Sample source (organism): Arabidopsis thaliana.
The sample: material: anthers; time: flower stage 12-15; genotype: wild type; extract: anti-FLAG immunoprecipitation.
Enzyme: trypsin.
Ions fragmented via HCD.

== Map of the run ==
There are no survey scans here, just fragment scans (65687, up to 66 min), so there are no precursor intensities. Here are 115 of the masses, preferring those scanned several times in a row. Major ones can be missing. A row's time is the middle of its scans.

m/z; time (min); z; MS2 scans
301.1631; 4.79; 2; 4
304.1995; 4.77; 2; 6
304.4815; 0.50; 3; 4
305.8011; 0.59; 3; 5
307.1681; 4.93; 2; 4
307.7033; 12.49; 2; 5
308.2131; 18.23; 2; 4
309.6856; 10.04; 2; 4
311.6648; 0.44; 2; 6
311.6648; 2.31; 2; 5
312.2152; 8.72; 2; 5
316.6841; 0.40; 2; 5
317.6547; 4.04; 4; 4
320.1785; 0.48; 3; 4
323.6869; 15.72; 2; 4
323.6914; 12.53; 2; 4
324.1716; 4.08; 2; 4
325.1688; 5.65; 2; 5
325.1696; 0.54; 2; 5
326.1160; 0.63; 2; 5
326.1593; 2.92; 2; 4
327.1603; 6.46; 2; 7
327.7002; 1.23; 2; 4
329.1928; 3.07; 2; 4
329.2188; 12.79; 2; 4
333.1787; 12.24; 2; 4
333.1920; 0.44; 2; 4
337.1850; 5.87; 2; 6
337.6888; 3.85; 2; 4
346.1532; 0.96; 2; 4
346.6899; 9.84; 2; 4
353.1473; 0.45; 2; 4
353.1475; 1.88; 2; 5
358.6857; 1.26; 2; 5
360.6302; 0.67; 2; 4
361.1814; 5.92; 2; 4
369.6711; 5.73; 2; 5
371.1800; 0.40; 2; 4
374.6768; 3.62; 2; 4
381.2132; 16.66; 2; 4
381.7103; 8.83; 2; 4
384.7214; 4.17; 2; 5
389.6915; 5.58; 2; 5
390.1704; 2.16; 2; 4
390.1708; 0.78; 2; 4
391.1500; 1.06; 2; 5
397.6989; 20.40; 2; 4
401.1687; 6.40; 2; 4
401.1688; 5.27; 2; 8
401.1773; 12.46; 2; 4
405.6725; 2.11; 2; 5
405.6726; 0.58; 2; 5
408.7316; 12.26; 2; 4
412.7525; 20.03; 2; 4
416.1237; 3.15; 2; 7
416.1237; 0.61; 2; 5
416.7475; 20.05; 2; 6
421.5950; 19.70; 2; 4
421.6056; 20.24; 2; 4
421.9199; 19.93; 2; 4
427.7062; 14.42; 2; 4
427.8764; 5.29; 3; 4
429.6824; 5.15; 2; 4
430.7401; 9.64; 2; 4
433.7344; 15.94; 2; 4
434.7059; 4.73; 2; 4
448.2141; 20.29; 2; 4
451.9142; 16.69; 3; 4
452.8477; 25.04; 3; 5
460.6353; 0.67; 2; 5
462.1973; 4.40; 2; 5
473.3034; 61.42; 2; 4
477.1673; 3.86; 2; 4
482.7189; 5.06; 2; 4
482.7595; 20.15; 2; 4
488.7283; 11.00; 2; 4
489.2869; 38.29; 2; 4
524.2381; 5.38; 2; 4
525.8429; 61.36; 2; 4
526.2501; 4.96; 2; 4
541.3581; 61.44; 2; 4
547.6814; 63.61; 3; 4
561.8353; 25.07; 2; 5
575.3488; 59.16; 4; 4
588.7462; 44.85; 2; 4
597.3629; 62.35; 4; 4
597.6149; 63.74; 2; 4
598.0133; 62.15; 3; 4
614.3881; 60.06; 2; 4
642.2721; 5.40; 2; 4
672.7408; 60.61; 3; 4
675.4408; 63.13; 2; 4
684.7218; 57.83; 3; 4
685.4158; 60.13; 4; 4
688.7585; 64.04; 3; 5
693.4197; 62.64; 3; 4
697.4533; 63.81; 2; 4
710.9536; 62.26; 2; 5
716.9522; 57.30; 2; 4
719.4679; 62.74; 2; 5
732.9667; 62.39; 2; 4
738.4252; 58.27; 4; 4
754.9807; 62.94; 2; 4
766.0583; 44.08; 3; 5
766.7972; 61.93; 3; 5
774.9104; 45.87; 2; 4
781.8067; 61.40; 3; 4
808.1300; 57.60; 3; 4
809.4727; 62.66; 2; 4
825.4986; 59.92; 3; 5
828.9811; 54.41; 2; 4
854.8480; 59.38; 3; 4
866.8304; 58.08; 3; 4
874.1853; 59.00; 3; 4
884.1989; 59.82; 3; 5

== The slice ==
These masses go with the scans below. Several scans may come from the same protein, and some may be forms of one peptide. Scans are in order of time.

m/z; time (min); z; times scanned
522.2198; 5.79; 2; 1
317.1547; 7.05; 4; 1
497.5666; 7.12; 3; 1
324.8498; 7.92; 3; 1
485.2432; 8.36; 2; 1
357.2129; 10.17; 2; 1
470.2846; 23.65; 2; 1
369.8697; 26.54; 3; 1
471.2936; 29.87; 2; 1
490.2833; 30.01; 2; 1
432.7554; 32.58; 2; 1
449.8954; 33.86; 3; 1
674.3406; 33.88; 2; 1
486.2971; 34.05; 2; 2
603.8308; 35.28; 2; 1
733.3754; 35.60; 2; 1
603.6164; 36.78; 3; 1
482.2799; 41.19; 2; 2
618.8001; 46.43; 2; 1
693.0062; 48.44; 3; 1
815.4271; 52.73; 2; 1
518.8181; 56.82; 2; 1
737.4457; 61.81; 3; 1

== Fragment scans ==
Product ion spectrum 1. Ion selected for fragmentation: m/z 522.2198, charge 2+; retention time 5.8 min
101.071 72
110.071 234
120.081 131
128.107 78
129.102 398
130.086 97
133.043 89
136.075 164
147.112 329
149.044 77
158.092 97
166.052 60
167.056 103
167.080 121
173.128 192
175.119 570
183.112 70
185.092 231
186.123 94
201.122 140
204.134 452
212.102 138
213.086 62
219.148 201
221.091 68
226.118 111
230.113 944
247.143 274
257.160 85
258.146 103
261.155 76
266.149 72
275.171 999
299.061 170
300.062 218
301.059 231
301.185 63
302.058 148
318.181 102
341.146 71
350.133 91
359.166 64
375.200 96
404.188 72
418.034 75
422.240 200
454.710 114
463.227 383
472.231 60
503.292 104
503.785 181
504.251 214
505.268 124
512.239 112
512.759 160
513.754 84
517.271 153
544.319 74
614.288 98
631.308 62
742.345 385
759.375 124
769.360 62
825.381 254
Rank 1: unassigned

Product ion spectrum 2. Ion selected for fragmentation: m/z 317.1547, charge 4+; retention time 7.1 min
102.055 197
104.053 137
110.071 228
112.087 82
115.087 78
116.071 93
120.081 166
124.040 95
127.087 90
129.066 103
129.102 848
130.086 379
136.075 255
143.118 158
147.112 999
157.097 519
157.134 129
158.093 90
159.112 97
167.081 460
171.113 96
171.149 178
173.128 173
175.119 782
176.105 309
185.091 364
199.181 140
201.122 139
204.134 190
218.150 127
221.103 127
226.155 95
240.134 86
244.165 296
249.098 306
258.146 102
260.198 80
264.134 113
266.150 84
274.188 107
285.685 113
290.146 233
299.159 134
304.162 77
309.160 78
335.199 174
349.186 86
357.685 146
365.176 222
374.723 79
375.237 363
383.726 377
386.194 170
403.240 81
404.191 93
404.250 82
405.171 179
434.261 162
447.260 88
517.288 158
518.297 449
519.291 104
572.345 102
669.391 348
Rank 1: EHLDGGRPGGDR 0.90
Protein: Phragmoplastin DRP1C (DRP1C, Q8LF21) (or a close relative)
What each peak is:
102.055 197 = a1
104.053 137 = none
110.071 228 = immonium H
112.087 82 = immonium R-NH3
115.087 78 = none
116.071 93 = none
120.081 166 = none
124.040 95 = none
127.087 90 = none
129.066 103 = none
129.102 848 = none
130.086 379 = none
136.075 255 = none
143.118 158 = none
147.112 999 = none
157.097 519 = none
157.134 129 = none
158.093 90 = y1-NH3
159.112 97 = none
167.081 460 = none
171.113 96 = none
171.149 178 = none
173.128 173 = none
175.119 782 = y1
176.105 309 = none
185.091 364 = none
199.181 140 = none
201.122 139 = none
204.134 190 = none
218.150 127 = none
221.103 127 = none
226.155 95 = none
240.134 86 = none
244.165 296 = none
249.098 306 = b2-H2O
258.146 102 = none
260.198 80 = none
264.134 113 = none
266.150 84 = none
274.188 107 = none
285.685 113 = none
290.146 233 = y2
299.159 134 = none
304.162 77 = none
309.160 78 = none
335.199 174 = none
349.186 86 = none
357.685 146 = y7^2
365.176 222 = none
374.723 79 = none
375.237 363 = none
383.726 377 = none
386.194 170 = y8^2
403.240 81 = none
404.191 93 = y4
404.250 82 = none
405.171 179 = none
434.261 162 = none
447.260 88 = none
517.288 158 = none
518.297 449 = none
519.291 104 = none
572.345 102 = none
669.391 348 = none

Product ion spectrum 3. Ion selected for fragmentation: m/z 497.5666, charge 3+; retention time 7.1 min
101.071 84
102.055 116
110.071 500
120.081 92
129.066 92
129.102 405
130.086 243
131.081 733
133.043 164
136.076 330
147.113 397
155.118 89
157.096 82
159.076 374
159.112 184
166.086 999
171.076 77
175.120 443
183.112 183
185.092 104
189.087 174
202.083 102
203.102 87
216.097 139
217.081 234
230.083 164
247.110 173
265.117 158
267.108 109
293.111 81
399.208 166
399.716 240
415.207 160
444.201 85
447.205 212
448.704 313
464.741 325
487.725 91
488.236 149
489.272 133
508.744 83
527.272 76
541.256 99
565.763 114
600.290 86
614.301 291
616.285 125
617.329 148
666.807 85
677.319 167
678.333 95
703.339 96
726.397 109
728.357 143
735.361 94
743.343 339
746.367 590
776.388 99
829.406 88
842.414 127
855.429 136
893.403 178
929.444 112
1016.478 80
Rank 1: SATTNSSVESQSHR 0.99
Protein: E3 ubiquitin-protein ligase UPL3 (UPL3, Q6WWW4)
What each peak is:
101.071 84 = immonium Q
102.055 116 = immonium E
110.071 500 = immonium H
120.081 92 = none
129.066 92 = none
129.102 405 = none
130.086 243 = none
131.081 733 = a2
133.043 164 = none
136.076 330 = none
147.113 397 = none
155.118 89 = none
157.096 82 = none
159.076 374 = b2
159.112 184 = none
166.086 999 = none
171.076 77 = none
175.120 443 = y1
183.112 183 = none
185.092 104 = none
189.087 174 = none
202.083 102 = none
203.102 87 = none
216.097 139 = none
217.081 234 = none
230.083 164 = none
247.110 173 = none
265.117 158 = none
267.108 109 = none
293.111 81 = none
399.208 166 = y3
399.716 240 = none
415.207 160 = none
444.201 85 = none
447.205 212 = none
448.704 313 = none
464.741 325 = none
487.725 91 = none
488.236 149 = none
489.272 133 = none
508.744 83 = y9^2
527.272 76 = y4
541.256 99 = none
565.763 114 = y10^2
600.290 86 = none
614.301 291 = y5
616.285 125 = y11^2
617.329 148 = none
666.807 85 = y12^2
677.319 167 = none
678.333 95 = none
703.339 96 = none
726.397 109 = none
728.357 143 = none
735.361 94 = none
743.343 339 = y6
746.367 590 = none
776.388 99 = none
829.406 88 = none
842.414 127 = y7
855.429 136 = none
893.403 178 = none
929.444 112 = y8
1016.478 80 = y9

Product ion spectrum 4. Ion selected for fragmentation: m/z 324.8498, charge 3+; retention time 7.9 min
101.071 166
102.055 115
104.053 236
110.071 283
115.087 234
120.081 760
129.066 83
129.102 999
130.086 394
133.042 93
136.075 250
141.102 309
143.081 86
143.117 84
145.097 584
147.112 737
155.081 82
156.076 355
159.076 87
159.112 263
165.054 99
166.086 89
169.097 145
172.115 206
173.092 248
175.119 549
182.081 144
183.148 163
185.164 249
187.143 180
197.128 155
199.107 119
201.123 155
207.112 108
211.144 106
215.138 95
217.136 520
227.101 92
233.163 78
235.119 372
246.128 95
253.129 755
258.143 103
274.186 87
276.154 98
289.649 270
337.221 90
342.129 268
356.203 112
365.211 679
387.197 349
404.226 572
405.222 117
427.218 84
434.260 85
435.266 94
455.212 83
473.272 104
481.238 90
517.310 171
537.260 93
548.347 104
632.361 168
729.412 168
Rank 1: TAAPEDLKK 0.99
Protein: Chaperone protein dnaJ 2 (ATJ2, P42825)
What each peak is:
101.071 166 = none
102.055 115 = immonium E
104.053 236 = none
110.071 283 = none
115.087 234 = none
120.081 760 = none
129.066 83 = none
129.102 999 = y1-H2O
130.086 394 = y1-NH3
133.042 93 = none
136.075 250 = none
141.102 309 = none
143.081 86 = none
143.117 84 = none
145.097 584 = a2
147.112 737 = y1
155.081 82 = b2-H2O
156.076 355 = none
159.076 87 = none
159.112 263 = none
165.054 99 = none
166.086 89 = none
169.097 145 = none
172.115 206 = none
173.092 248 = b2
175.119 549 = none
182.081 144 = none
183.148 163 = none
185.164 249 = none
187.143 180 = none
197.128 155 = none
199.107 119 = none
201.123 155 = none
207.112 108 = none
211.144 106 = none
215.138 95 = none
217.136 520 = none
227.101 92 = none
233.163 78 = none
235.119 372 = none
246.128 95 = none
253.129 755 = none
258.143 103 = none
274.186 87 = none
276.154 98 = none
289.649 270 = none
337.221 90 = none
342.129 268 = internal PED
356.203 112 = y6-H2O^2
365.211 679 = y6^2
387.197 349 = none
404.226 572 = none
405.222 117 = none
427.218 84 = none
434.260 85 = none
435.266 94 = none
455.212 83 = internal PEDL
473.272 104 = none
481.238 90 = none
517.310 171 = none
537.260 93 = none
548.347 104 = none
632.361 168 = y5
729.412 168 = y6

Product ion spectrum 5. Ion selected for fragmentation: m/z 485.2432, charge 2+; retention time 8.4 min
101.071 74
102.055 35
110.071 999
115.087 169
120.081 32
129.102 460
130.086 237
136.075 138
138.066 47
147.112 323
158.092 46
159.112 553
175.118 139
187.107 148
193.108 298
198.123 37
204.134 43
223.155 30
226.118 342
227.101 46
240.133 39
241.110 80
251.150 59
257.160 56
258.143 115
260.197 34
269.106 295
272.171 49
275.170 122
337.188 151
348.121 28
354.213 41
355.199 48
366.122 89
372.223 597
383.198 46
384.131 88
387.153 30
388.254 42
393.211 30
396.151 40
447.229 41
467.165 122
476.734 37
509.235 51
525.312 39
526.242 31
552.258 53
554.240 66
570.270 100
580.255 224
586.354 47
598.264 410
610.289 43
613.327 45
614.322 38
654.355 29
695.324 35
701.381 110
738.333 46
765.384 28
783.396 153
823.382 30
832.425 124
Rank 1: HMDTLPQK 0.99
Protein: Adenylosuccinate synthetase, chloroplastic (PURA, Q96529)
What each peak is:
101.071 74 = immonium Q
102.055 35 = none
110.071 999 = immonium H
115.087 169 = none
120.081 32 = none
129.102 460 = y1-H2O
130.086 237 = y1-NH3
136.075 138 = none
138.066 47 = none
147.112 323 = y1
158.092 46 = none
159.112 553 = none
175.118 139 = none
187.107 148 = none
193.108 298 = none
198.123 37 = internal PQ-CO
204.134 43 = none
223.155 30 = none
226.118 342 = internal PQ
227.101 46 = none
240.133 39 = none
241.110 80 = a2
251.150 59 = none
257.160 56 = y2-H2O
258.143 115 = y2-NH3
260.197 34 = none
269.106 295 = b2
272.171 49 = none
275.170 122 = y2
337.188 151 = none
348.121 28 = internal MDT
354.213 41 = y3-H2O
355.199 48 = y3-NH3
366.122 89 = b3-H2O
372.223 597 = y3
383.198 46 = none
384.131 88 = b3
387.153 30 = none
388.254 42 = none
393.211 30 = none
396.151 40 = none
447.229 41 = none
467.165 122 = b4-H2O
476.734 37 = p-NH3^2
509.235 51 = none
525.312 39 = none
526.242 31 = none
552.258 53 = none
554.240 66 = none
570.270 100 = a5
580.255 224 = b5-H2O
586.354 47 = y5
598.264 410 = b5
610.289 43 = none
613.327 45 = none
614.322 38 = none
654.355 29 = none
695.324 35 = none
701.381 110 = y6
738.333 46 = none
765.384 28 = none
783.396 153 = none
823.382 30 = b7
832.425 124 = y7

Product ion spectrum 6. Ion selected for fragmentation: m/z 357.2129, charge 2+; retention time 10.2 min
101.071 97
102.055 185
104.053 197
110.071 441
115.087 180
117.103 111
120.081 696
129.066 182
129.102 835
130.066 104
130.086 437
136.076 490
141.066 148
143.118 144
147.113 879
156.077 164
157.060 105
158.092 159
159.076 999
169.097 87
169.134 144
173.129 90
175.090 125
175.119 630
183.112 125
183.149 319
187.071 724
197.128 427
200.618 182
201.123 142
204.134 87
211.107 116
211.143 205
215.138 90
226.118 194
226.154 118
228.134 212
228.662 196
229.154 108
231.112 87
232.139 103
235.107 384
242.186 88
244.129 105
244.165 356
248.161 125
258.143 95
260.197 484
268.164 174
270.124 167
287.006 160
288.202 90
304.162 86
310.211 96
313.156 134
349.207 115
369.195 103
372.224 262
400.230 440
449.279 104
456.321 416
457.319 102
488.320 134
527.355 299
Rank 1: DAAPVIK 0.90
Protein: ATP-dependent (S)-NAD(P)H-hydrate dehydratase (At5g19150, Q94AF2)
What each peak is:
101.071 97 = none
102.055 185 = none
104.053 197 = none
110.071 441 = none
115.087 180 = none
117.103 111 = none
120.081 696 = none
129.066 182 = none
129.102 835 = y1-H2O
130.066 104 = none
130.086 437 = y1-NH3
136.076 490 = none
141.066 148 = none
143.118 144 = none
147.113 879 = y1
156.077 164 = none
157.060 105 = none
158.092 159 = none
159.076 999 = a2
169.097 87 = none
169.134 144 = none
173.129 90 = none
175.090 125 = none
175.119 630 = none
183.112 125 = none
183.149 319 = none
187.071 724 = b2
197.128 427 = none
200.618 182 = none
201.123 142 = none
204.134 87 = none
211.107 116 = none
211.143 205 = none
215.138 90 = none
226.118 194 = none
226.154 118 = none
228.134 212 = none
228.662 196 = y4^2
229.154 108 = none
231.112 87 = none
232.139 103 = none
235.107 384 = none
242.186 88 = y2-H2O
244.129 105 = none
244.165 356 = none
248.161 125 = none
258.143 95 = none
260.197 484 = y2
268.164 174 = internal APV
270.124 167 = none
287.006 160 = none
288.202 90 = none
304.162 86 = none
310.211 96 = internal PVI
313.156 134 = none
349.207 115 = none
369.195 103 = none
372.224 262 = none
400.230 440 = none
449.279 104 = none
456.321 416 = y4
457.319 102 = none
488.320 134 = none
527.355 299 = y5

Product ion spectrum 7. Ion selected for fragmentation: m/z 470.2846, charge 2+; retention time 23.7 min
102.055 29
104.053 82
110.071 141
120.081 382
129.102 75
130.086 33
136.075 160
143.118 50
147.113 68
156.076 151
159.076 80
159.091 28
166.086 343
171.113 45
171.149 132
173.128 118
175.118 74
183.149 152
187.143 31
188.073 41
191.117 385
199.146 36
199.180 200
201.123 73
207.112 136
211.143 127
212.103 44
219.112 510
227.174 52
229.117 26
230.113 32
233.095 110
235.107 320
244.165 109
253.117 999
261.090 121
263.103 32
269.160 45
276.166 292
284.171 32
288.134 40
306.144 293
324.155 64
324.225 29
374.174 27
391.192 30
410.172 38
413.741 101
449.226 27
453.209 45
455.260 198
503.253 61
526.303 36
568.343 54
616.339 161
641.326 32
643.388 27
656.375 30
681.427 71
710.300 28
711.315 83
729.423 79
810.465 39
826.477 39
Rank 1: LPIIEAQR 0.90
Protein: Regulator of Vps4 activity in the MVB pathway protein (ISTL1, F4HUX0)
What each peak is:
102.055 29 = immonium E
104.053 82 = none
110.071 141 = none
120.081 382 = none
129.102 75 = none
130.086 33 = none
136.075 160 = none
143.118 50 = none
147.113 68 = none
156.076 151 = none
159.076 80 = none
159.091 28 = none
166.086 343 = none
171.113 45 = none
171.149 132 = none
173.128 118 = none
175.118 74 = y1
183.149 152 = a2
187.143 31 = none
188.073 41 = none
191.117 385 = none
199.146 36 = none
199.180 200 = none
201.123 73 = none
207.112 136 = none
211.143 127 = b2
212.103 44 = none
219.112 510 = none
227.174 52 = none
229.117 26 = none
230.113 32 = none
233.095 110 = none
235.107 320 = none
244.165 109 = none
253.117 999 = none
261.090 121 = none
263.103 32 = none
269.160 45 = none
276.166 292 = none
284.171 32 = none
288.134 40 = none
306.144 293 = none
324.155 64 = none
324.225 29 = b3
374.174 27 = none
391.192 30 = none
410.172 38 = none
413.741 101 = y7^2
449.226 27 = none
453.209 45 = none
455.260 198 = none
503.253 61 = y4
526.303 36 = none
568.343 54 = none
616.339 161 = y5
641.326 32 = none
643.388 27 = none
656.375 30 = none
681.427 71 = none
710.300 28 = none
711.315 83 = none
729.423 79 = y6
810.465 39 = none
826.477 39 = y7

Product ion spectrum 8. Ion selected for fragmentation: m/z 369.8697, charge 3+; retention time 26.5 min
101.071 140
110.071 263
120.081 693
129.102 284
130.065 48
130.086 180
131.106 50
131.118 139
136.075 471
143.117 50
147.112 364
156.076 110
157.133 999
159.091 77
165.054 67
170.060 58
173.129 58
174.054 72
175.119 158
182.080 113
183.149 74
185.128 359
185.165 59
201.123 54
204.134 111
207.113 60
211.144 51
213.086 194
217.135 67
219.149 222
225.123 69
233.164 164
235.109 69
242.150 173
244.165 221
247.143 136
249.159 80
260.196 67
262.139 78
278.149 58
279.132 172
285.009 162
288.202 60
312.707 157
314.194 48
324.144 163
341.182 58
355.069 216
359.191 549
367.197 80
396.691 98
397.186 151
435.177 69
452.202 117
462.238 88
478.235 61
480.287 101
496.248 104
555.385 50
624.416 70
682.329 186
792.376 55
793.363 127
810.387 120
Rank 1: LALQWHPDK 0.99
Protein: DnaJ protein P58IPK homolog (P58IPK, Q9LYW9)
What each peak is:
101.071 140 = immonium Q
110.071 263 = immonium H
120.081 693 = none
129.102 284 = y1-H2O
130.065 48 = none
130.086 180 = y1-NH3
131.106 50 = none
131.118 139 = none
136.075 471 = none
143.117 50 = none
147.112 364 = y1
156.076 110 = none
157.133 999 = a2
159.091 77 = immonium W
165.054 67 = none
170.060 58 = none
173.129 58 = none
174.054 72 = none
175.119 158 = none
182.080 113 = none
183.149 74 = none
185.128 359 = b2
185.165 59 = none
201.123 54 = none
204.134 111 = none
207.113 60 = none
211.144 51 = none
213.086 194 = none
217.135 67 = none
219.149 222 = none
225.123 69 = none
233.164 164 = none
235.109 69 = none
242.150 173 = none
244.165 221 = none
247.143 136 = none
249.159 80 = none
260.196 67 = none
262.139 78 = y2
278.149 58 = none
279.132 172 = none
285.009 162 = none
288.202 60 = none
312.707 157 = none
314.194 48 = none
324.144 163 = none
341.182 58 = y3-H2O
355.069 216 = none
359.191 549 = y3
367.197 80 = none
396.691 98 = y6-H2O^2
397.186 151 = y6-NH3^2
435.177 69 = none
452.202 117 = internal QWH
462.238 88 = y7^2
478.235 61 = y4-H2O
480.287 101 = none
496.248 104 = y4
555.385 50 = none
624.416 70 = none
682.329 186 = y5
792.376 55 = y6-H2O
793.363 127 = y6-NH3
810.387 120 = y6

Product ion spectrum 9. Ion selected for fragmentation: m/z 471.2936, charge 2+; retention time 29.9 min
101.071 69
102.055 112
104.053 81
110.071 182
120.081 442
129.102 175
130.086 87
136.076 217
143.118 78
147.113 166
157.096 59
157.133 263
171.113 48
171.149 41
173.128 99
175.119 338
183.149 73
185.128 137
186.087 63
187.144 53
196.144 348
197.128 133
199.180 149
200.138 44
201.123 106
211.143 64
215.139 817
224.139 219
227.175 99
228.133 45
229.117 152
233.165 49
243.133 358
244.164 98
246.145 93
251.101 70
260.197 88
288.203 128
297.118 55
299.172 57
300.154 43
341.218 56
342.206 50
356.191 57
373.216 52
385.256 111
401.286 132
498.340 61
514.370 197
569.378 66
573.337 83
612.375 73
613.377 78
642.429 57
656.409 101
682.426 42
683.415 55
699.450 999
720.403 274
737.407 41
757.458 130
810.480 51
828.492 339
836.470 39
Rank 1: LEGQLLLR 0.99
Protein: Translation initiation factor eIF2B subunit delta (At5g38640, A0A654G655)
What each peak is:
101.071 69 = immonium Q
102.055 112 = immonium E
104.053 81 = none
110.071 182 = none
120.081 442 = none
129.102 175 = none
130.086 87 = none
136.076 217 = none
143.118 78 = none
147.113 166 = none
157.096 59 = none
157.133 263 = none
171.113 48 = none
171.149 41 = none
173.128 99 = none
175.119 338 = y1
183.149 73 = none
185.128 137 = none
186.087 63 = none
187.144 53 = none
196.144 348 = none
197.128 133 = none
199.180 149 = none
200.138 44 = none
201.123 106 = none
211.143 64 = none
215.139 817 = a2
224.139 219 = none
227.175 99 = none
228.133 45 = none
229.117 152 = none
233.165 49 = none
243.133 358 = b2
244.164 98 = none
246.145 93 = none
251.101 70 = none
260.197 88 = none
288.203 128 = y2
297.118 55 = none
299.172 57 = internal GQL
300.154 43 = b3
341.218 56 = none
342.206 50 = none
356.191 57 = none
373.216 52 = none
385.256 111 = none
401.286 132 = y3
498.340 61 = none
514.370 197 = y4
569.378 66 = none
573.337 83 = none
612.375 73 = none
613.377 78 = none
642.429 57 = y5
656.409 101 = none
682.426 42 = y6-NH3
683.415 55 = none
699.450 999 = y6
720.403 274 = none
737.407 41 = none
757.458 130 = none
810.480 51 = y7-H2O
828.492 339 = y7
836.470 39 = none

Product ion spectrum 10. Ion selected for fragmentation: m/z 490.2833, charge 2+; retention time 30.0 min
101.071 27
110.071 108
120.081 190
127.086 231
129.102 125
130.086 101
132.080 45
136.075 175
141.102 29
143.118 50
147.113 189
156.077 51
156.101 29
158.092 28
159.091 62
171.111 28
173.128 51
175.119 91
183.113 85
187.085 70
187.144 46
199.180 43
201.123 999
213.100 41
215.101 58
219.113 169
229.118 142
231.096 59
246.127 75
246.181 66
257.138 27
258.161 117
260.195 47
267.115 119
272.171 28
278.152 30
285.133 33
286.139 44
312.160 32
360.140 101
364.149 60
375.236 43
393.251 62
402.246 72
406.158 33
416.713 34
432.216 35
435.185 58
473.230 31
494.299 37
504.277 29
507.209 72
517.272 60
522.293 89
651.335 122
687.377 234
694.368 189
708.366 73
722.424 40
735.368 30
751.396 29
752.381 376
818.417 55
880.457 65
Rank 1: VDAVVLAVGH 0.40 or LIETFLDK isolated at M+1 0.15 or other 0.45
More than one sequence is compatible with the scan.
Protein: hypothetical protein (AT9943_LOCUS17149, A0A7G2F241), if the peptide is right
What each peak is, assuming the first:
101.071 27 = none
110.071 108 = immonium H
120.081 190 = none
127.086 231 = none
129.102 125 = none
130.086 101 = none
132.080 45 = none
136.075 175 = none
141.102 29 = none
143.118 50 = none
147.113 189 = none
156.077 51 = y1
156.101 29 = none
158.092 28 = none
159.091 62 = none
171.111 28 = none
173.128 51 = none
175.119 91 = none
183.113 85 = none
187.085 70 = none
187.144 46 = none
199.180 43 = none
201.123 999 = none
213.100 41 = y2
215.101 58 = b2
219.113 169 = none
229.118 142 = none
231.096 59 = none
246.127 75 = none
246.181 66 = none
257.138 27 = none
258.161 117 = none
260.195 47 = none
267.115 119 = none
272.171 28 = none
278.152 30 = none
285.133 33 = none
286.139 44 = b3
312.160 32 = y3
360.140 101 = none
364.149 60 = none
375.236 43 = none
393.251 62 = none
402.246 72 = none
406.158 33 = none
416.713 34 = none
432.216 35 = none
435.185 58 = none
473.230 31 = none
494.299 37 = none
504.277 29 = none
507.209 72 = none
517.272 60 = none
522.293 89 = none
651.335 122 = none
687.377 234 = none
694.368 189 = none
708.366 73 = none
722.424 40 = none
735.368 30 = none
751.396 29 = none
752.381 376 = none
818.417 55 = none
880.457 65 = none

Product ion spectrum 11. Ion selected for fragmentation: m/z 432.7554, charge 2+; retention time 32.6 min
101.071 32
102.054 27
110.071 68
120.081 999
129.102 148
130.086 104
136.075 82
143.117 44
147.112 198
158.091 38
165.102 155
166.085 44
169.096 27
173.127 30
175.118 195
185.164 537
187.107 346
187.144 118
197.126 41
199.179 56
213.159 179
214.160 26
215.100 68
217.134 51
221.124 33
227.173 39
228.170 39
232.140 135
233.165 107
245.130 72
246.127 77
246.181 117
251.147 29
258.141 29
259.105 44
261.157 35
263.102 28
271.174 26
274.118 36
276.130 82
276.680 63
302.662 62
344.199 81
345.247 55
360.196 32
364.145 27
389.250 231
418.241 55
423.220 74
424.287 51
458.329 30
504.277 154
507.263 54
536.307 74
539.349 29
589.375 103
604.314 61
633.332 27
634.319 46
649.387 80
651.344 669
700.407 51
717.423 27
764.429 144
Rank 1: FQMIVVK 0.98
Protein: Protein phosphatase methylesterase 1 (At4g10050, A0A654FMS2)
What each peak is:
101.071 32 = immonium Q
102.054 27 = none
110.071 68 = none
120.081 999 = immonium F
129.102 148 = y1-H2O
130.086 104 = y1-NH3
136.075 82 = none
143.117 44 = none
147.112 198 = y1
158.091 38 = none
165.102 155 = none
166.085 44 = none
169.096 27 = none
173.127 30 = none
175.118 195 = none
185.164 537 = none
187.107 346 = none
187.144 118 = none
197.126 41 = none
199.179 56 = none
213.159 179 = none
214.160 26 = none
215.100 68 = none
217.134 51 = none
221.124 33 = none
227.173 39 = none
228.170 39 = y2-H2O
232.140 135 = none
233.165 107 = none
245.130 72 = none
246.127 77 = none
246.181 117 = y2
251.147 29 = none
258.141 29 = none
259.105 44 = b2-NH3
261.157 35 = none
263.102 28 = none
271.174 26 = none
274.118 36 = none
276.130 82 = b2
276.680 63 = none
302.662 62 = none
344.199 81 = internal MIV
345.247 55 = y3
360.196 32 = none
364.145 27 = none
389.250 231 = none
418.241 55 = none
423.220 74 = none
424.287 51 = none
458.329 30 = y4
504.277 154 = none
507.263 54 = none
536.307 74 = none
539.349 29 = none
589.375 103 = y5
604.314 61 = none
633.332 27 = none
634.319 46 = none
649.387 80 = none
651.344 669 = none
700.407 51 = y6-NH3
717.423 27 = y6
764.429 144 = none
Probably mixed in: VLFDTLR (2+, m/z 432.25): y1 175.118, b2 213.159, y3 389.250, y4 504.277, y5 651.344, y6 764.429

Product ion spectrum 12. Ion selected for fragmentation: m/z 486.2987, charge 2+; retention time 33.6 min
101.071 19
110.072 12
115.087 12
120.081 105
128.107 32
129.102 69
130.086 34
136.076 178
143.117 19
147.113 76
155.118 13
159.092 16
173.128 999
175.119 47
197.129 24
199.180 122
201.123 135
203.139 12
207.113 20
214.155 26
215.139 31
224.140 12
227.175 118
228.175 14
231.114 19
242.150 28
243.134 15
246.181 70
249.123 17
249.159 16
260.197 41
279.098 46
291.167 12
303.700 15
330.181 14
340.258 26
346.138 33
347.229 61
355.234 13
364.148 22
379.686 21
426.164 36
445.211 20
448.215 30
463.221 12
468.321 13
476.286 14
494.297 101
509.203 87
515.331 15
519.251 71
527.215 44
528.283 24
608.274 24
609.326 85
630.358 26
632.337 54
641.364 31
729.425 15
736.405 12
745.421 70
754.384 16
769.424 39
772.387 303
Rank 1: LLLLAGTDR 0.90
Protein: Protein phosphatase methylesterase 1 (At4g10050, A0A654FMS2)
What each peak is:
101.071 19 = none
110.072 12 = none
115.087 12 = none
120.081 105 = none
128.107 32 = none
129.102 69 = none
130.086 34 = none
136.076 178 = none
143.117 19 = none
147.113 76 = none
155.118 13 = none
159.092 16 = none
173.128 999 = none
175.119 47 = y1
197.129 24 = none
199.180 122 = a2
201.123 135 = none
203.139 12 = none
207.113 20 = none
214.155 26 = none
215.139 31 = none
224.140 12 = none
227.175 118 = b2
228.175 14 = none
231.114 19 = none
242.150 28 = none
243.134 15 = none
246.181 70 = none
249.123 17 = none
249.159 16 = none
260.197 41 = none
279.098 46 = none
291.167 12 = none
303.700 15 = none
330.181 14 = none
340.258 26 = b3
346.138 33 = none
347.229 61 = none
355.234 13 = none
364.148 22 = none
379.686 21 = none
426.164 36 = none
445.211 20 = none
448.215 30 = y4
463.221 12 = none
468.321 13 = none
476.286 14 = none
494.297 101 = none
509.203 87 = none
515.331 15 = none
519.251 71 = y5
527.215 44 = none
528.283 24 = none
608.274 24 = none
609.326 85 = none
630.358 26 = none
632.337 54 = y6
641.364 31 = none
729.425 15 = none
736.405 12 = none
745.421 70 = y7
754.384 16 = none
769.424 39 = none
772.387 303 = none

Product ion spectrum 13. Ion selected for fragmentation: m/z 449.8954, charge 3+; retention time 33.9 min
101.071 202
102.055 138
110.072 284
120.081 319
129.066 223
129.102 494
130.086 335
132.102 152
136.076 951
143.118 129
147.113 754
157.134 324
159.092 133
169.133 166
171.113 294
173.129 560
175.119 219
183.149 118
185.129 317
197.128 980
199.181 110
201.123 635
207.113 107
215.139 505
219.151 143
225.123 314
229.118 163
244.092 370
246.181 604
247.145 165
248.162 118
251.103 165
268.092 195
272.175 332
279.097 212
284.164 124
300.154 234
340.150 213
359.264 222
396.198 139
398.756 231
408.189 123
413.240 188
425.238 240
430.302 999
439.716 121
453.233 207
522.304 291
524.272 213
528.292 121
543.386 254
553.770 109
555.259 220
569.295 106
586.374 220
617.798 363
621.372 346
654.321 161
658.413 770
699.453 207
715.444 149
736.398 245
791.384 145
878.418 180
Rank 1: IGADLSHVFC(+57.02)TK 0.99
Protein: ATP-dependent (S)-NAD(P)H-hydrate dehydratase (At5g19150, Q94AF2)
What each peak is:
101.071 202 = none
102.055 138 = none
110.072 284 = immonium H
120.081 319 = immonium F
129.066 223 = none
129.102 494 = y1-H2O
130.086 335 = y1-NH3
132.102 152 = none
136.076 951 = none
143.118 129 = a2
147.113 754 = y1
157.134 324 = none
159.092 133 = none
169.133 166 = none
171.113 294 = b2
173.129 560 = none
175.119 219 = none
183.149 118 = none
185.129 317 = none
197.128 980 = none
199.181 110 = none
201.123 635 = none
207.113 107 = none
215.139 505 = none
219.151 143 = none
225.123 314 = none
229.118 163 = none
244.092 370 = internal GAD
246.181 604 = none
247.145 165 = none
248.162 118 = y2
251.103 165 = none
268.092 195 = none
272.175 332 = none
279.097 212 = none
284.164 124 = none
300.154 234 = internal ADL
340.150 213 = none
359.264 222 = none
396.198 139 = y6^2
398.756 231 = none
408.189 123 = y3
413.240 188 = none
425.238 240 = none
430.302 999 = none
439.716 121 = y7^2
453.233 207 = none
522.304 291 = none
524.272 213 = none
528.292 121 = none
543.386 254 = none
553.770 109 = y9^2
555.259 220 = y4
569.295 106 = none
586.374 220 = none
617.798 363 = y11^2
621.372 346 = none
654.321 161 = y5
658.413 770 = none
699.453 207 = none
715.444 149 = none
736.398 245 = none
791.384 145 = y6
878.418 180 = y7

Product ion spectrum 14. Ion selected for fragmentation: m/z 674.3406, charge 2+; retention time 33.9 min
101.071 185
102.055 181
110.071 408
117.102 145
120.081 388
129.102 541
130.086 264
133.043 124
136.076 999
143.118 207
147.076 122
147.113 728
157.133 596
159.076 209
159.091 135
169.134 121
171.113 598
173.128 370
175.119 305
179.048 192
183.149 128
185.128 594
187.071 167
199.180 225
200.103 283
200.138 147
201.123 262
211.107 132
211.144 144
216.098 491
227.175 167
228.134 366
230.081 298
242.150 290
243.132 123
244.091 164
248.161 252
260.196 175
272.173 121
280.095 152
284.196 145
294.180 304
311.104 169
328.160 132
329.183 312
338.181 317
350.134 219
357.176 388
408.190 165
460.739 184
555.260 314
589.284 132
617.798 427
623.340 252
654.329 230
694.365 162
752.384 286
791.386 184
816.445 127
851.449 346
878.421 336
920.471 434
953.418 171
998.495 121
The same neutral mass as scan 13, in a different charge state and at about the same time. Recurring here: that scan's y1, y2, y3, y4, y5, y6, y7 and y11^2.
Rank 1: IGADLSHVFC(+57.02)TK 0.99
Protein: ATP-dependent (S)-NAD(P)H-hydrate dehydratase (At5g19150, Q94AF2)
What each peak is:
101.071 185 = none
102.055 181 = none
110.071 408 = immonium H
117.102 145 = none
120.081 388 = immonium F
129.102 541 = y1-H2O
130.086 264 = y1-NH3
133.043 124 = immonium C(cam)
136.076 999 = none
143.118 207 = a2
147.076 122 = none
147.113 728 = y1
157.133 596 = none
159.076 209 = none
159.091 135 = none
169.134 121 = none
171.113 598 = b2
173.128 370 = none
175.119 305 = none
179.048 192 = none
183.149 128 = none
185.128 594 = none
187.071 167 = none
199.180 225 = none
200.103 283 = none
200.138 147 = none
201.123 262 = none
211.107 132 = none
211.144 144 = none
216.098 491 = none
227.175 167 = none
228.134 366 = none
230.081 298 = none
242.150 290 = b3
243.132 123 = none
244.091 164 = internal GAD
248.161 252 = y2
260.196 175 = none
272.173 121 = none
280.095 152 = none
284.196 145 = none
294.180 304 = none
311.104 169 = none
328.160 132 = none
329.183 312 = a4
338.181 317 = internal LSH
350.134 219 = none
357.176 388 = b4
408.190 165 = y3
460.739 184 = none
555.260 314 = y4
589.284 132 = y10^2
617.798 427 = y11^2
623.340 252 = none
654.329 230 = y5
694.365 162 = none
752.384 286 = none
791.386 184 = y6
816.445 127 = none
851.449 346 = none
878.421 336 = y7
920.471 434 = none
953.418 171 = none
998.495 121 = none

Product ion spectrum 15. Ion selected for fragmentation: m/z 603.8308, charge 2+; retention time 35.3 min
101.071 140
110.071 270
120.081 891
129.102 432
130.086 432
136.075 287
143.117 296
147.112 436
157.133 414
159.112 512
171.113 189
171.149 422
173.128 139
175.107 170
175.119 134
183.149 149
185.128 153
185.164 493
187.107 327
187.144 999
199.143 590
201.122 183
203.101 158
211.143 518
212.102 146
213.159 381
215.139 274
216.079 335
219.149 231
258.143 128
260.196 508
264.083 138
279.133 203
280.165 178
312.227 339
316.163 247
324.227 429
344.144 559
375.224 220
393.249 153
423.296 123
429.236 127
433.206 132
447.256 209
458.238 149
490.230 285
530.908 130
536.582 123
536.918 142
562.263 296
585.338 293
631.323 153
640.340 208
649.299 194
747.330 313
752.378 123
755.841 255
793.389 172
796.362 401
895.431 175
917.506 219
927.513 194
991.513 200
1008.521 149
Rank 1: VVLVFSPAC(+57.02)SK 0.99
Protein: DnaJ protein P58IPK homolog (P58IPK, Q9LYW9)
What each peak is:
101.071 140 = none
110.071 270 = none
120.081 891 = immonium F
129.102 432 = y1-H2O
130.086 432 = y1-NH3
136.075 287 = none
143.117 296 = none
147.112 436 = y1
157.133 414 = none
159.112 512 = none
171.113 189 = none
171.149 422 = a2
173.128 139 = none
175.107 170 = none
175.119 134 = none
183.149 149 = none
185.128 153 = none
185.164 493 = none
187.107 327 = none
187.144 999 = none
199.143 590 = b2
201.122 183 = none
203.101 158 = none
211.143 518 = none
212.102 146 = none
213.159 381 = none
215.139 274 = none
216.079 335 = none
219.149 231 = none
258.143 128 = none
260.196 508 = none
264.083 138 = none
279.133 203 = none
280.165 178 = none
312.227 339 = b3
316.163 247 = none
324.227 429 = none
344.144 559 = none
375.224 220 = none
393.249 153 = none
423.296 123 = none
429.236 127 = none
433.206 132 = none
447.256 209 = internal LVFS
458.238 149 = none
490.230 285 = none
530.908 130 = none
536.582 123 = none
536.918 142 = none
562.263 296 = y5
585.338 293 = none
631.323 153 = none
640.340 208 = none
649.299 194 = y6
747.330 313 = none
752.378 123 = none
755.841 255 = none
793.389 172 = none
796.362 401 = y7
895.431 175 = y8
917.506 219 = none
927.513 194 = none
991.513 200 = none
1008.521 149 = y9

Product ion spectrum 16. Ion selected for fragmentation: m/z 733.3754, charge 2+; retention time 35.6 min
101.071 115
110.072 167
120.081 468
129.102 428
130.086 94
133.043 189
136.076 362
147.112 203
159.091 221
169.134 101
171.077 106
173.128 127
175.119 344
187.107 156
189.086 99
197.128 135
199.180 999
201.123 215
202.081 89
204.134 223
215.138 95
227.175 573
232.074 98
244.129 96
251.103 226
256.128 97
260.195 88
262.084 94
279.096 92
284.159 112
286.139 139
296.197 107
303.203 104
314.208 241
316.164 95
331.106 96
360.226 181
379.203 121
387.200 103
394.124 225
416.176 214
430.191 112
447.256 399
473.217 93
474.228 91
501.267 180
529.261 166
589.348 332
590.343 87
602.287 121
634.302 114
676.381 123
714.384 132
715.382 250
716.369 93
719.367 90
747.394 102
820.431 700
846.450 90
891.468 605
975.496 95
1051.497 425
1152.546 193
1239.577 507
Rank 1: LLSTC(+57.02)ASGSPLGFR 0.99
Protein: E3 ubiquitin-protein ligase UPL3 (UPL3, Q6WWW4)
What each peak is:
101.071 115 = none
110.072 167 = none
120.081 468 = immonium F
129.102 428 = none
130.086 94 = none
133.043 189 = immonium C(cam)
136.076 362 = none
147.112 203 = none
159.091 221 = none
169.134 101 = none
171.077 106 = internal ST-H2O
173.128 127 = internal LS-CO
175.119 344 = y1
187.107 156 = none
189.086 99 = internal ST
197.128 135 = none
199.180 999 = a2
201.123 215 = internal LS
202.081 89 = none
204.134 223 = none
215.138 95 = none
227.175 573 = b2
232.074 98 = internal C(+57.02)A
244.129 96 = none
251.103 226 = none
256.128 97 = none
260.195 88 = none
262.084 94 = internal TC(+57.02)
279.096 92 = none
284.159 112 = none
286.139 139 = none
296.197 107 = b3-H2O
303.203 104 = none
314.208 241 = b3
316.164 95 = none
331.106 96 = none
360.226 181 = none
379.203 121 = none
387.200 103 = none
394.124 225 = none
416.176 214 = none
430.191 112 = none
447.256 399 = none
473.217 93 = none
474.228 91 = none
501.267 180 = none
529.261 166 = none
589.348 332 = y5
590.343 87 = none
602.287 121 = none
634.302 114 = none
676.381 123 = y6
714.384 132 = none
715.382 250 = y7-H2O
716.369 93 = y7-NH3
719.367 90 = none
747.394 102 = none
820.431 700 = y8
846.450 90 = none
891.468 605 = y9
975.496 95 = none
1051.497 425 = y10
1152.546 193 = y11
1239.577 507 = y12

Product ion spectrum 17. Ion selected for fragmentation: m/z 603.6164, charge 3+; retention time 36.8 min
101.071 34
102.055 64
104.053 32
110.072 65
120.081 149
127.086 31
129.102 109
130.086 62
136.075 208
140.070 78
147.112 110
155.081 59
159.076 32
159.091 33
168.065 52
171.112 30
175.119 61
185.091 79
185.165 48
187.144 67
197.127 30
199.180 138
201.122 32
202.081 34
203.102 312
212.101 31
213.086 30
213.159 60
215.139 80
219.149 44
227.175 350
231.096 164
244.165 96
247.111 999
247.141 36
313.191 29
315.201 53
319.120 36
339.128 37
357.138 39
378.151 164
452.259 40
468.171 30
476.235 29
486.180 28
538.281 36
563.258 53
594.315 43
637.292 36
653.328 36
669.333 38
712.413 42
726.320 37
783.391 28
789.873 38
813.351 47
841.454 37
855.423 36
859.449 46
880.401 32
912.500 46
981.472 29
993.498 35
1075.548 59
Rank 1: TEDGTTEYAEFLHAPK 0.99
Protein: Phragmoplastin DRP1C (DRP1C, Q8LF21)
What each peak is:
101.071 34 = none
102.055 64 = immonium E
104.053 32 = none
110.072 65 = immonium H
120.081 149 = immonium F
127.086 31 = none
129.102 109 = y1-H2O
130.086 62 = y1-NH3
136.075 208 = immonium Y
140.070 78 = none
147.112 110 = y1
155.081 59 = none
159.076 32 = none
159.091 33 = none
168.065 52 = none
171.112 30 = none
175.119 61 = none
185.091 79 = none
185.165 48 = none
187.144 67 = none
197.127 30 = none
199.180 138 = none
201.122 32 = none
202.081 34 = none
203.102 312 = a2
212.101 31 = none
213.086 30 = b2-H2O
213.159 60 = none
215.139 80 = none
219.149 44 = none
227.175 350 = none
231.096 164 = b2
244.165 96 = y2
247.111 999 = none
247.141 36 = none
313.191 29 = none
315.201 53 = y3
319.120 36 = none
339.128 37 = none
357.138 39 = none
378.151 164 = none
452.259 40 = y4
468.171 30 = none
476.235 29 = none
486.180 28 = b5-H2O
538.281 36 = y9^2
563.258 53 = none
594.315 43 = none
637.292 36 = none
653.328 36 = y11^2
669.333 38 = none
712.413 42 = y6
726.320 37 = none
783.391 28 = none
789.873 38 = y14^2
813.351 47 = none
841.454 37 = y7
855.423 36 = none
859.449 46 = none
880.401 32 = none
912.500 46 = y8
981.472 29 = none
993.498 35 = none
1075.548 59 = y9

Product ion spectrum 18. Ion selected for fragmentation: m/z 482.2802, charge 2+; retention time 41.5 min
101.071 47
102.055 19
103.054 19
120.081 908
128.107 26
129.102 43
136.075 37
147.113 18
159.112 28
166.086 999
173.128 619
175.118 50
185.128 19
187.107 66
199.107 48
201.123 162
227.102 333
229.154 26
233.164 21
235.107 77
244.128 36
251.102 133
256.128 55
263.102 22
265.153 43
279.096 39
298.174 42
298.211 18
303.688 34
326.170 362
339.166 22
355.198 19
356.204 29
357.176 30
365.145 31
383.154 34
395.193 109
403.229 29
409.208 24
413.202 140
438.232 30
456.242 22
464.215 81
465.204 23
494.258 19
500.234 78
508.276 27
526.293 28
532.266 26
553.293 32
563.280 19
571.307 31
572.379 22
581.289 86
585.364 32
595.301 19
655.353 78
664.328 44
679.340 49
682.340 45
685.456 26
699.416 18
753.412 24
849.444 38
Rank 1: DYLALLQK 0.85 or other 0.15
Protein: Chitinase domain-containing protein 1 (AT9943_LOCUS14513, A0A7G2EV69)
What each peak is:
101.071 47 = immonium Q
102.055 19 = none
103.054 19 = none
120.081 908 = none
128.107 26 = none
129.102 43 = y1-H2O
136.075 37 = immonium Y
147.113 18 = y1
159.112 28 = none
166.086 999 = none
173.128 619 = none
175.118 50 = none
185.128 19 = none
187.107 66 = none
199.107 48 = none
201.123 162 = none
227.102 333 = none
229.154 26 = none
233.164 21 = none
235.107 77 = none
244.128 36 = none
251.102 133 = a2
256.128 55 = none
263.102 22 = none
265.153 43 = none
279.096 39 = b2
298.174 42 = none
298.211 18 = none
303.688 34 = none
326.170 362 = none
339.166 22 = none
355.198 19 = none
356.204 29 = none
357.176 30 = none
365.145 31 = none
383.154 34 = none
395.193 109 = none
403.229 29 = none
409.208 24 = none
413.202 140 = none
438.232 30 = none
456.242 22 = none
464.215 81 = none
465.204 23 = none
494.258 19 = none
500.234 78 = none
508.276 27 = none
526.293 28 = none
532.266 26 = none
553.293 32 = none
563.280 19 = none
571.307 31 = none
572.379 22 = y5
581.289 86 = none
585.364 32 = none
595.301 19 = none
655.353 78 = none
664.328 44 = none
679.340 49 = none
682.340 45 = none
685.456 26 = y6
699.416 18 = none
753.412 24 = none
849.444 38 = none
Probably mixed in: RAQLGEIFELDR (3+, m/z 482.93): y1 175.118, b3 356.204, y3 403.229, b6 655.353, y5 679.340

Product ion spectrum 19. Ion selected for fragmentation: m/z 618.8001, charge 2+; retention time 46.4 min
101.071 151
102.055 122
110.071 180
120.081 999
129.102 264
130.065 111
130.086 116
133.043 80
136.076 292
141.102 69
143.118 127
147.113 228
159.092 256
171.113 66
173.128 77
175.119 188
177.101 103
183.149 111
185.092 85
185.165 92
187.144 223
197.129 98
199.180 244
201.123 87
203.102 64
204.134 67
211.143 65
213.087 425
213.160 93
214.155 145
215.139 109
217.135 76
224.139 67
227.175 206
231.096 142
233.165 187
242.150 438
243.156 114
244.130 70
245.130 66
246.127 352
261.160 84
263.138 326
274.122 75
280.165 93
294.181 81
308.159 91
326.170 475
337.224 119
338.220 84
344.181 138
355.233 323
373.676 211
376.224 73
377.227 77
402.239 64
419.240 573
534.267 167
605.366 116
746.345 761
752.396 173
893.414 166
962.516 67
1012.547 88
Rank 1: ETLFPDDPFR 0.99
Protein: Sulfate transporter 3.1 (SULTR3;1, Q9SV13)
What each peak is:
101.071 151 = none
102.055 122 = a1
110.071 180 = none
120.081 999 = immonium F
129.102 264 = none
130.065 111 = none
130.086 116 = none
133.043 80 = none
136.076 292 = none
141.102 69 = none
143.118 127 = none
147.113 228 = none
159.092 256 = none
171.113 66 = none
173.128 77 = none
175.119 188 = y1
177.101 103 = none
183.149 111 = none
185.092 85 = none
185.165 92 = none
187.144 223 = none
197.129 98 = none
199.180 244 = none
201.123 87 = none
203.102 64 = a2
204.134 67 = none
211.143 65 = none
213.087 425 = b2-H2O
213.160 93 = none
214.155 145 = none
215.139 109 = none
217.135 76 = none
224.139 67 = none
227.175 206 = none
231.096 142 = b2
233.165 187 = none
242.150 438 = none
243.156 114 = none
244.130 70 = none
245.130 66 = none
246.127 352 = none
261.160 84 = none
263.138 326 = none
274.122 75 = none
280.165 93 = none
294.181 81 = none
308.159 91 = none
326.170 475 = b3-H2O
337.224 119 = none
338.220 84 = none
344.181 138 = b3
355.233 323 = none
373.676 211 = y6^2
376.224 73 = none
377.227 77 = none
402.239 64 = none
419.240 573 = y3
534.267 167 = y4
605.366 116 = none
746.345 761 = y6
752.396 173 = none
893.414 166 = y7
962.516 67 = none
1012.547 88 = none

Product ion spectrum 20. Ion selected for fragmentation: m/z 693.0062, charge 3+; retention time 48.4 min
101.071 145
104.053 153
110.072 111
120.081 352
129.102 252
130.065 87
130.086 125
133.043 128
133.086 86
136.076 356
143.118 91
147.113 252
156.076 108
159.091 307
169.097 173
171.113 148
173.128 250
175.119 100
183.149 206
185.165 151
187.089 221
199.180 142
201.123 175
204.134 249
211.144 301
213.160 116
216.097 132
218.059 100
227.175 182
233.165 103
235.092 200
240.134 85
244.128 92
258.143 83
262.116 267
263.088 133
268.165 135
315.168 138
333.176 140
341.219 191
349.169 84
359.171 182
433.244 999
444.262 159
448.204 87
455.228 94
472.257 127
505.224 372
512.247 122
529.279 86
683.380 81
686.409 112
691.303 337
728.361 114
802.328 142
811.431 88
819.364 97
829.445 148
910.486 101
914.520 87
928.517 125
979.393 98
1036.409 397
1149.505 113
Rank 1: IGSLSQVSGVLGC(+57.02)QWGDEGK 0.99
Protein: Adenylosuccinate synthetase, chloroplastic (PURA, Q96529)
What each peak is:
101.071 145 = immonium Q
104.053 153 = none
110.072 111 = none
120.081 352 = none
129.102 252 = y1-H2O
130.065 87 = none
130.086 125 = y1-NH3
133.043 128 = immonium C(cam)
133.086 86 = none
136.076 356 = none
143.118 91 = a2
147.113 252 = y1
156.076 108 = none
159.091 307 = immonium W
169.097 173 = none
171.113 148 = b2
173.128 250 = none
175.119 100 = none
183.149 206 = none
185.165 151 = none
187.089 221 = none
199.180 142 = none
201.123 175 = none
204.134 249 = y2
211.144 301 = none
213.160 116 = none
216.097 132 = none
218.059 100 = none
227.175 182 = none
233.165 103 = none
235.092 200 = none
240.134 85 = b3-H2O
244.128 92 = internal VSG
258.143 83 = b3
262.116 267 = none
263.088 133 = none
268.165 135 = none
315.168 138 = y3-H2O
333.176 140 = y3
341.219 191 = none
349.169 84 = none
359.171 182 = none
433.244 999 = none
444.262 159 = none
448.204 87 = y4
455.228 94 = none
472.257 127 = none
505.224 372 = y5
512.247 122 = none
529.279 86 = none
683.380 81 = none
686.409 112 = none
691.303 337 = y6
728.361 114 = none
802.328 142 = y7-NH3
811.431 88 = b9-H2O
819.364 97 = y7
829.445 148 = b9
910.486 101 = none
914.520 87 = none
928.517 125 = b10
979.393 98 = y8
1036.409 397 = y9
1149.505 113 = y10

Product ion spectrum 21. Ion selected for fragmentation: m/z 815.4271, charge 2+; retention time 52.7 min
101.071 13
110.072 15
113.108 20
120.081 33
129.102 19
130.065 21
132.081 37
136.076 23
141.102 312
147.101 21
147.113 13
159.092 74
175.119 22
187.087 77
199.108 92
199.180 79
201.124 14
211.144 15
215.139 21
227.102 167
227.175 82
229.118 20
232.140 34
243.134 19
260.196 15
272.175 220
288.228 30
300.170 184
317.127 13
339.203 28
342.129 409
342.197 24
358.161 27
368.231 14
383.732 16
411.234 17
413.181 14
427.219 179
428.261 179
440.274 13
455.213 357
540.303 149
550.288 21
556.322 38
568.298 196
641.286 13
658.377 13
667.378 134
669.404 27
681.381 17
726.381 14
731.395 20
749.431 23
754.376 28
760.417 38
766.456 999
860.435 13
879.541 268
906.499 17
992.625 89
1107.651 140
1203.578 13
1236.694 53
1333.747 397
Rank 1: LLLEDWEGAVEDLK 0.90
Protein: DnaJ protein P58IPK homolog (P58IPK, Q9LYW9)
What each peak is:
101.071 13 = none
110.072 15 = none
113.108 20 = none
120.081 33 = none
129.102 19 = y1-H2O
130.065 21 = none
132.081 37 = none
136.076 23 = none
141.102 312 = none
147.101 21 = none
147.113 13 = y1
159.092 74 = immonium W
175.119 22 = none
187.087 77 = none
199.108 92 = none
199.180 79 = a2
201.124 14 = none
211.144 15 = none
215.139 21 = none
227.102 167 = none
227.175 82 = b2
229.118 20 = none
232.140 34 = none
243.134 19 = none
260.196 15 = y2
272.175 220 = none
288.228 30 = none
300.170 184 = none
317.127 13 = none
339.203 28 = none
342.129 409 = none
342.197 24 = none
358.161 27 = none
368.231 14 = none
383.732 16 = none
411.234 17 = none
413.181 14 = none
427.219 179 = none
428.261 179 = none
440.274 13 = none
455.213 357 = none
540.303 149 = none
550.288 21 = none
556.322 38 = none
568.298 196 = none
641.286 13 = none
658.377 13 = none
667.378 134 = none
669.404 27 = none
681.381 17 = none
726.381 14 = none
731.395 20 = y7
749.431 23 = none
754.376 28 = none
760.417 38 = none
766.456 999 = none
860.435 13 = y8
879.541 268 = none
906.499 17 = none
992.625 89 = none
1107.651 140 = none
1203.578 13 = none
1236.694 53 = none
1333.747 397 = none

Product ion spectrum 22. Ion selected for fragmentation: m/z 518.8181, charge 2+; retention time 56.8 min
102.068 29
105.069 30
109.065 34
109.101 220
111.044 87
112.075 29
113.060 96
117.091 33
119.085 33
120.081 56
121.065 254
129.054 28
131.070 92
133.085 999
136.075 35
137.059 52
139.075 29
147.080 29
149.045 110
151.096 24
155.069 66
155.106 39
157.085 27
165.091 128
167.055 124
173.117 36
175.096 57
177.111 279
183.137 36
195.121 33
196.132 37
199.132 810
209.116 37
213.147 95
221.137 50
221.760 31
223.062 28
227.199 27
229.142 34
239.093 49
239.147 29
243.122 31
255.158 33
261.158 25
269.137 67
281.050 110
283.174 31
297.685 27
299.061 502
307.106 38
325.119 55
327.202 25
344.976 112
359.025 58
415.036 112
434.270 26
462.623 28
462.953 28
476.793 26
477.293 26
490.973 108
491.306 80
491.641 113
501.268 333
Rank 1: no reliable match

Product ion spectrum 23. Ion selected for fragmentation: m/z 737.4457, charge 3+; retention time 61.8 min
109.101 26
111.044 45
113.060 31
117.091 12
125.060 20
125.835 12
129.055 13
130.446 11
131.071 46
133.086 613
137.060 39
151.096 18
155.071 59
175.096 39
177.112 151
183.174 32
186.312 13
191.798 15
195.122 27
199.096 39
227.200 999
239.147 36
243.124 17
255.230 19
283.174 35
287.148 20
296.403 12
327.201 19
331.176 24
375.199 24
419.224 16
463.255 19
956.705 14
Rank 1: not identified

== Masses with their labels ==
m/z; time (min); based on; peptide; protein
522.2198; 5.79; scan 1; unknown; -
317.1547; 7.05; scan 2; EHLDGGRPGGDR; DRP1C (or a close relative)
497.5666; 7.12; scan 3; SATTNSSVESQSHR; UPL3
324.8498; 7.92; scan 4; TAAPEDLKK; ATJ2
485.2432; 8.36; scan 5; HMDTLPQK; PURA
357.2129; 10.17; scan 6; DAAPVIK; At5g19150
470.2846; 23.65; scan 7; LPIIEAQR; ISTL1
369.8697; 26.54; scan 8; LALQWHPDK; P58IPK
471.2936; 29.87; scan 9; LEGQLLLR; Translation initiation factor eIF2B subunit delta (A0A654G655)
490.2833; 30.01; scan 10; VDAVVLAVGH (only a guess); hypothetical protein (A0A7G2F241), if the peptide is right
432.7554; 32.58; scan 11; FQMIVVK; Protein phosphatase methylesterase 1 (A0A654FMS2)
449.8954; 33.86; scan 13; IGADLSHVFC(+57.02)TK; At5g19150
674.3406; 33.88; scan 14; IGADLSHVFC(+57.02)TK; At5g19150
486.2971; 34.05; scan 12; LLLLAGTDR; Protein phosphatase methylesterase 1 (A0A654FMS2)
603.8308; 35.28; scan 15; VVLVFSPAC(+57.02)SK; P58IPK
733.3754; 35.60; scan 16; LLSTC(+57.02)ASGSPLGFR; UPL3
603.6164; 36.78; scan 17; TEDGTTEYAEFLHAPK; DRP1C
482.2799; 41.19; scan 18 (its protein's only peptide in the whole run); DYLALLQK; Chitinase domain-containing protein 1 (A0A7G2EV69) (rests on one peptide)
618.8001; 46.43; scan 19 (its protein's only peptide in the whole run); ETLFPDDPFR; SULTR3;1 (rests on one peptide)
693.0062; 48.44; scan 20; IGSLSQVSGVLGC(+57.02)QWGDEGK; PURA
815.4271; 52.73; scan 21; LLLEDWEGAVEDLK; P58IPK
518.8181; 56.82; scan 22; unknown; -
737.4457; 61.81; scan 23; unknown; -

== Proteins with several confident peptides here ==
- Scans 2 and 17: 2 peptides of Phragmoplastin DRP1C (DRP1C, Q8LF21). These scans cover residues 80-95 and 349-360 of its 614 residues. 1 of the peptides could also come from a close relative.
- Scans 3 and 16: 2 peptides of E3 ubiquitin-protein ligase UPL3 (UPL3, Q6WWW4). These scans cover residues 438-451 and 1297-1310 of its 1888 residues.
- Scans 5 and 20: 2 peptides of Adenylosuccinate synthetase, chloroplastic (PURA, Q96529). These scans cover residues 62-81 and 219-226 of its 490 residues.
- Scans 6, 13 and 14: 2 peptides of ATP-dependent (S)-NAD(P)H-hydrate dehydratase (At5g19150, Q94AF2). These scans cover residues 99-117 of its 365 residues.
- Scans 8, 15 and 21: 3 peptides of DnaJ protein P58IPK homolog (P58IPK, Q9LYW9). These scans cover residues 156-166, 328-341 and 393-401 of its 482 residues.
- Scans 11 and 12: 2 peptides of Protein phosphatase methylesterase 1 (At4g10050, A0A654FMS2). These scans cover residues 276-284 and 298-304 of its 350 residues.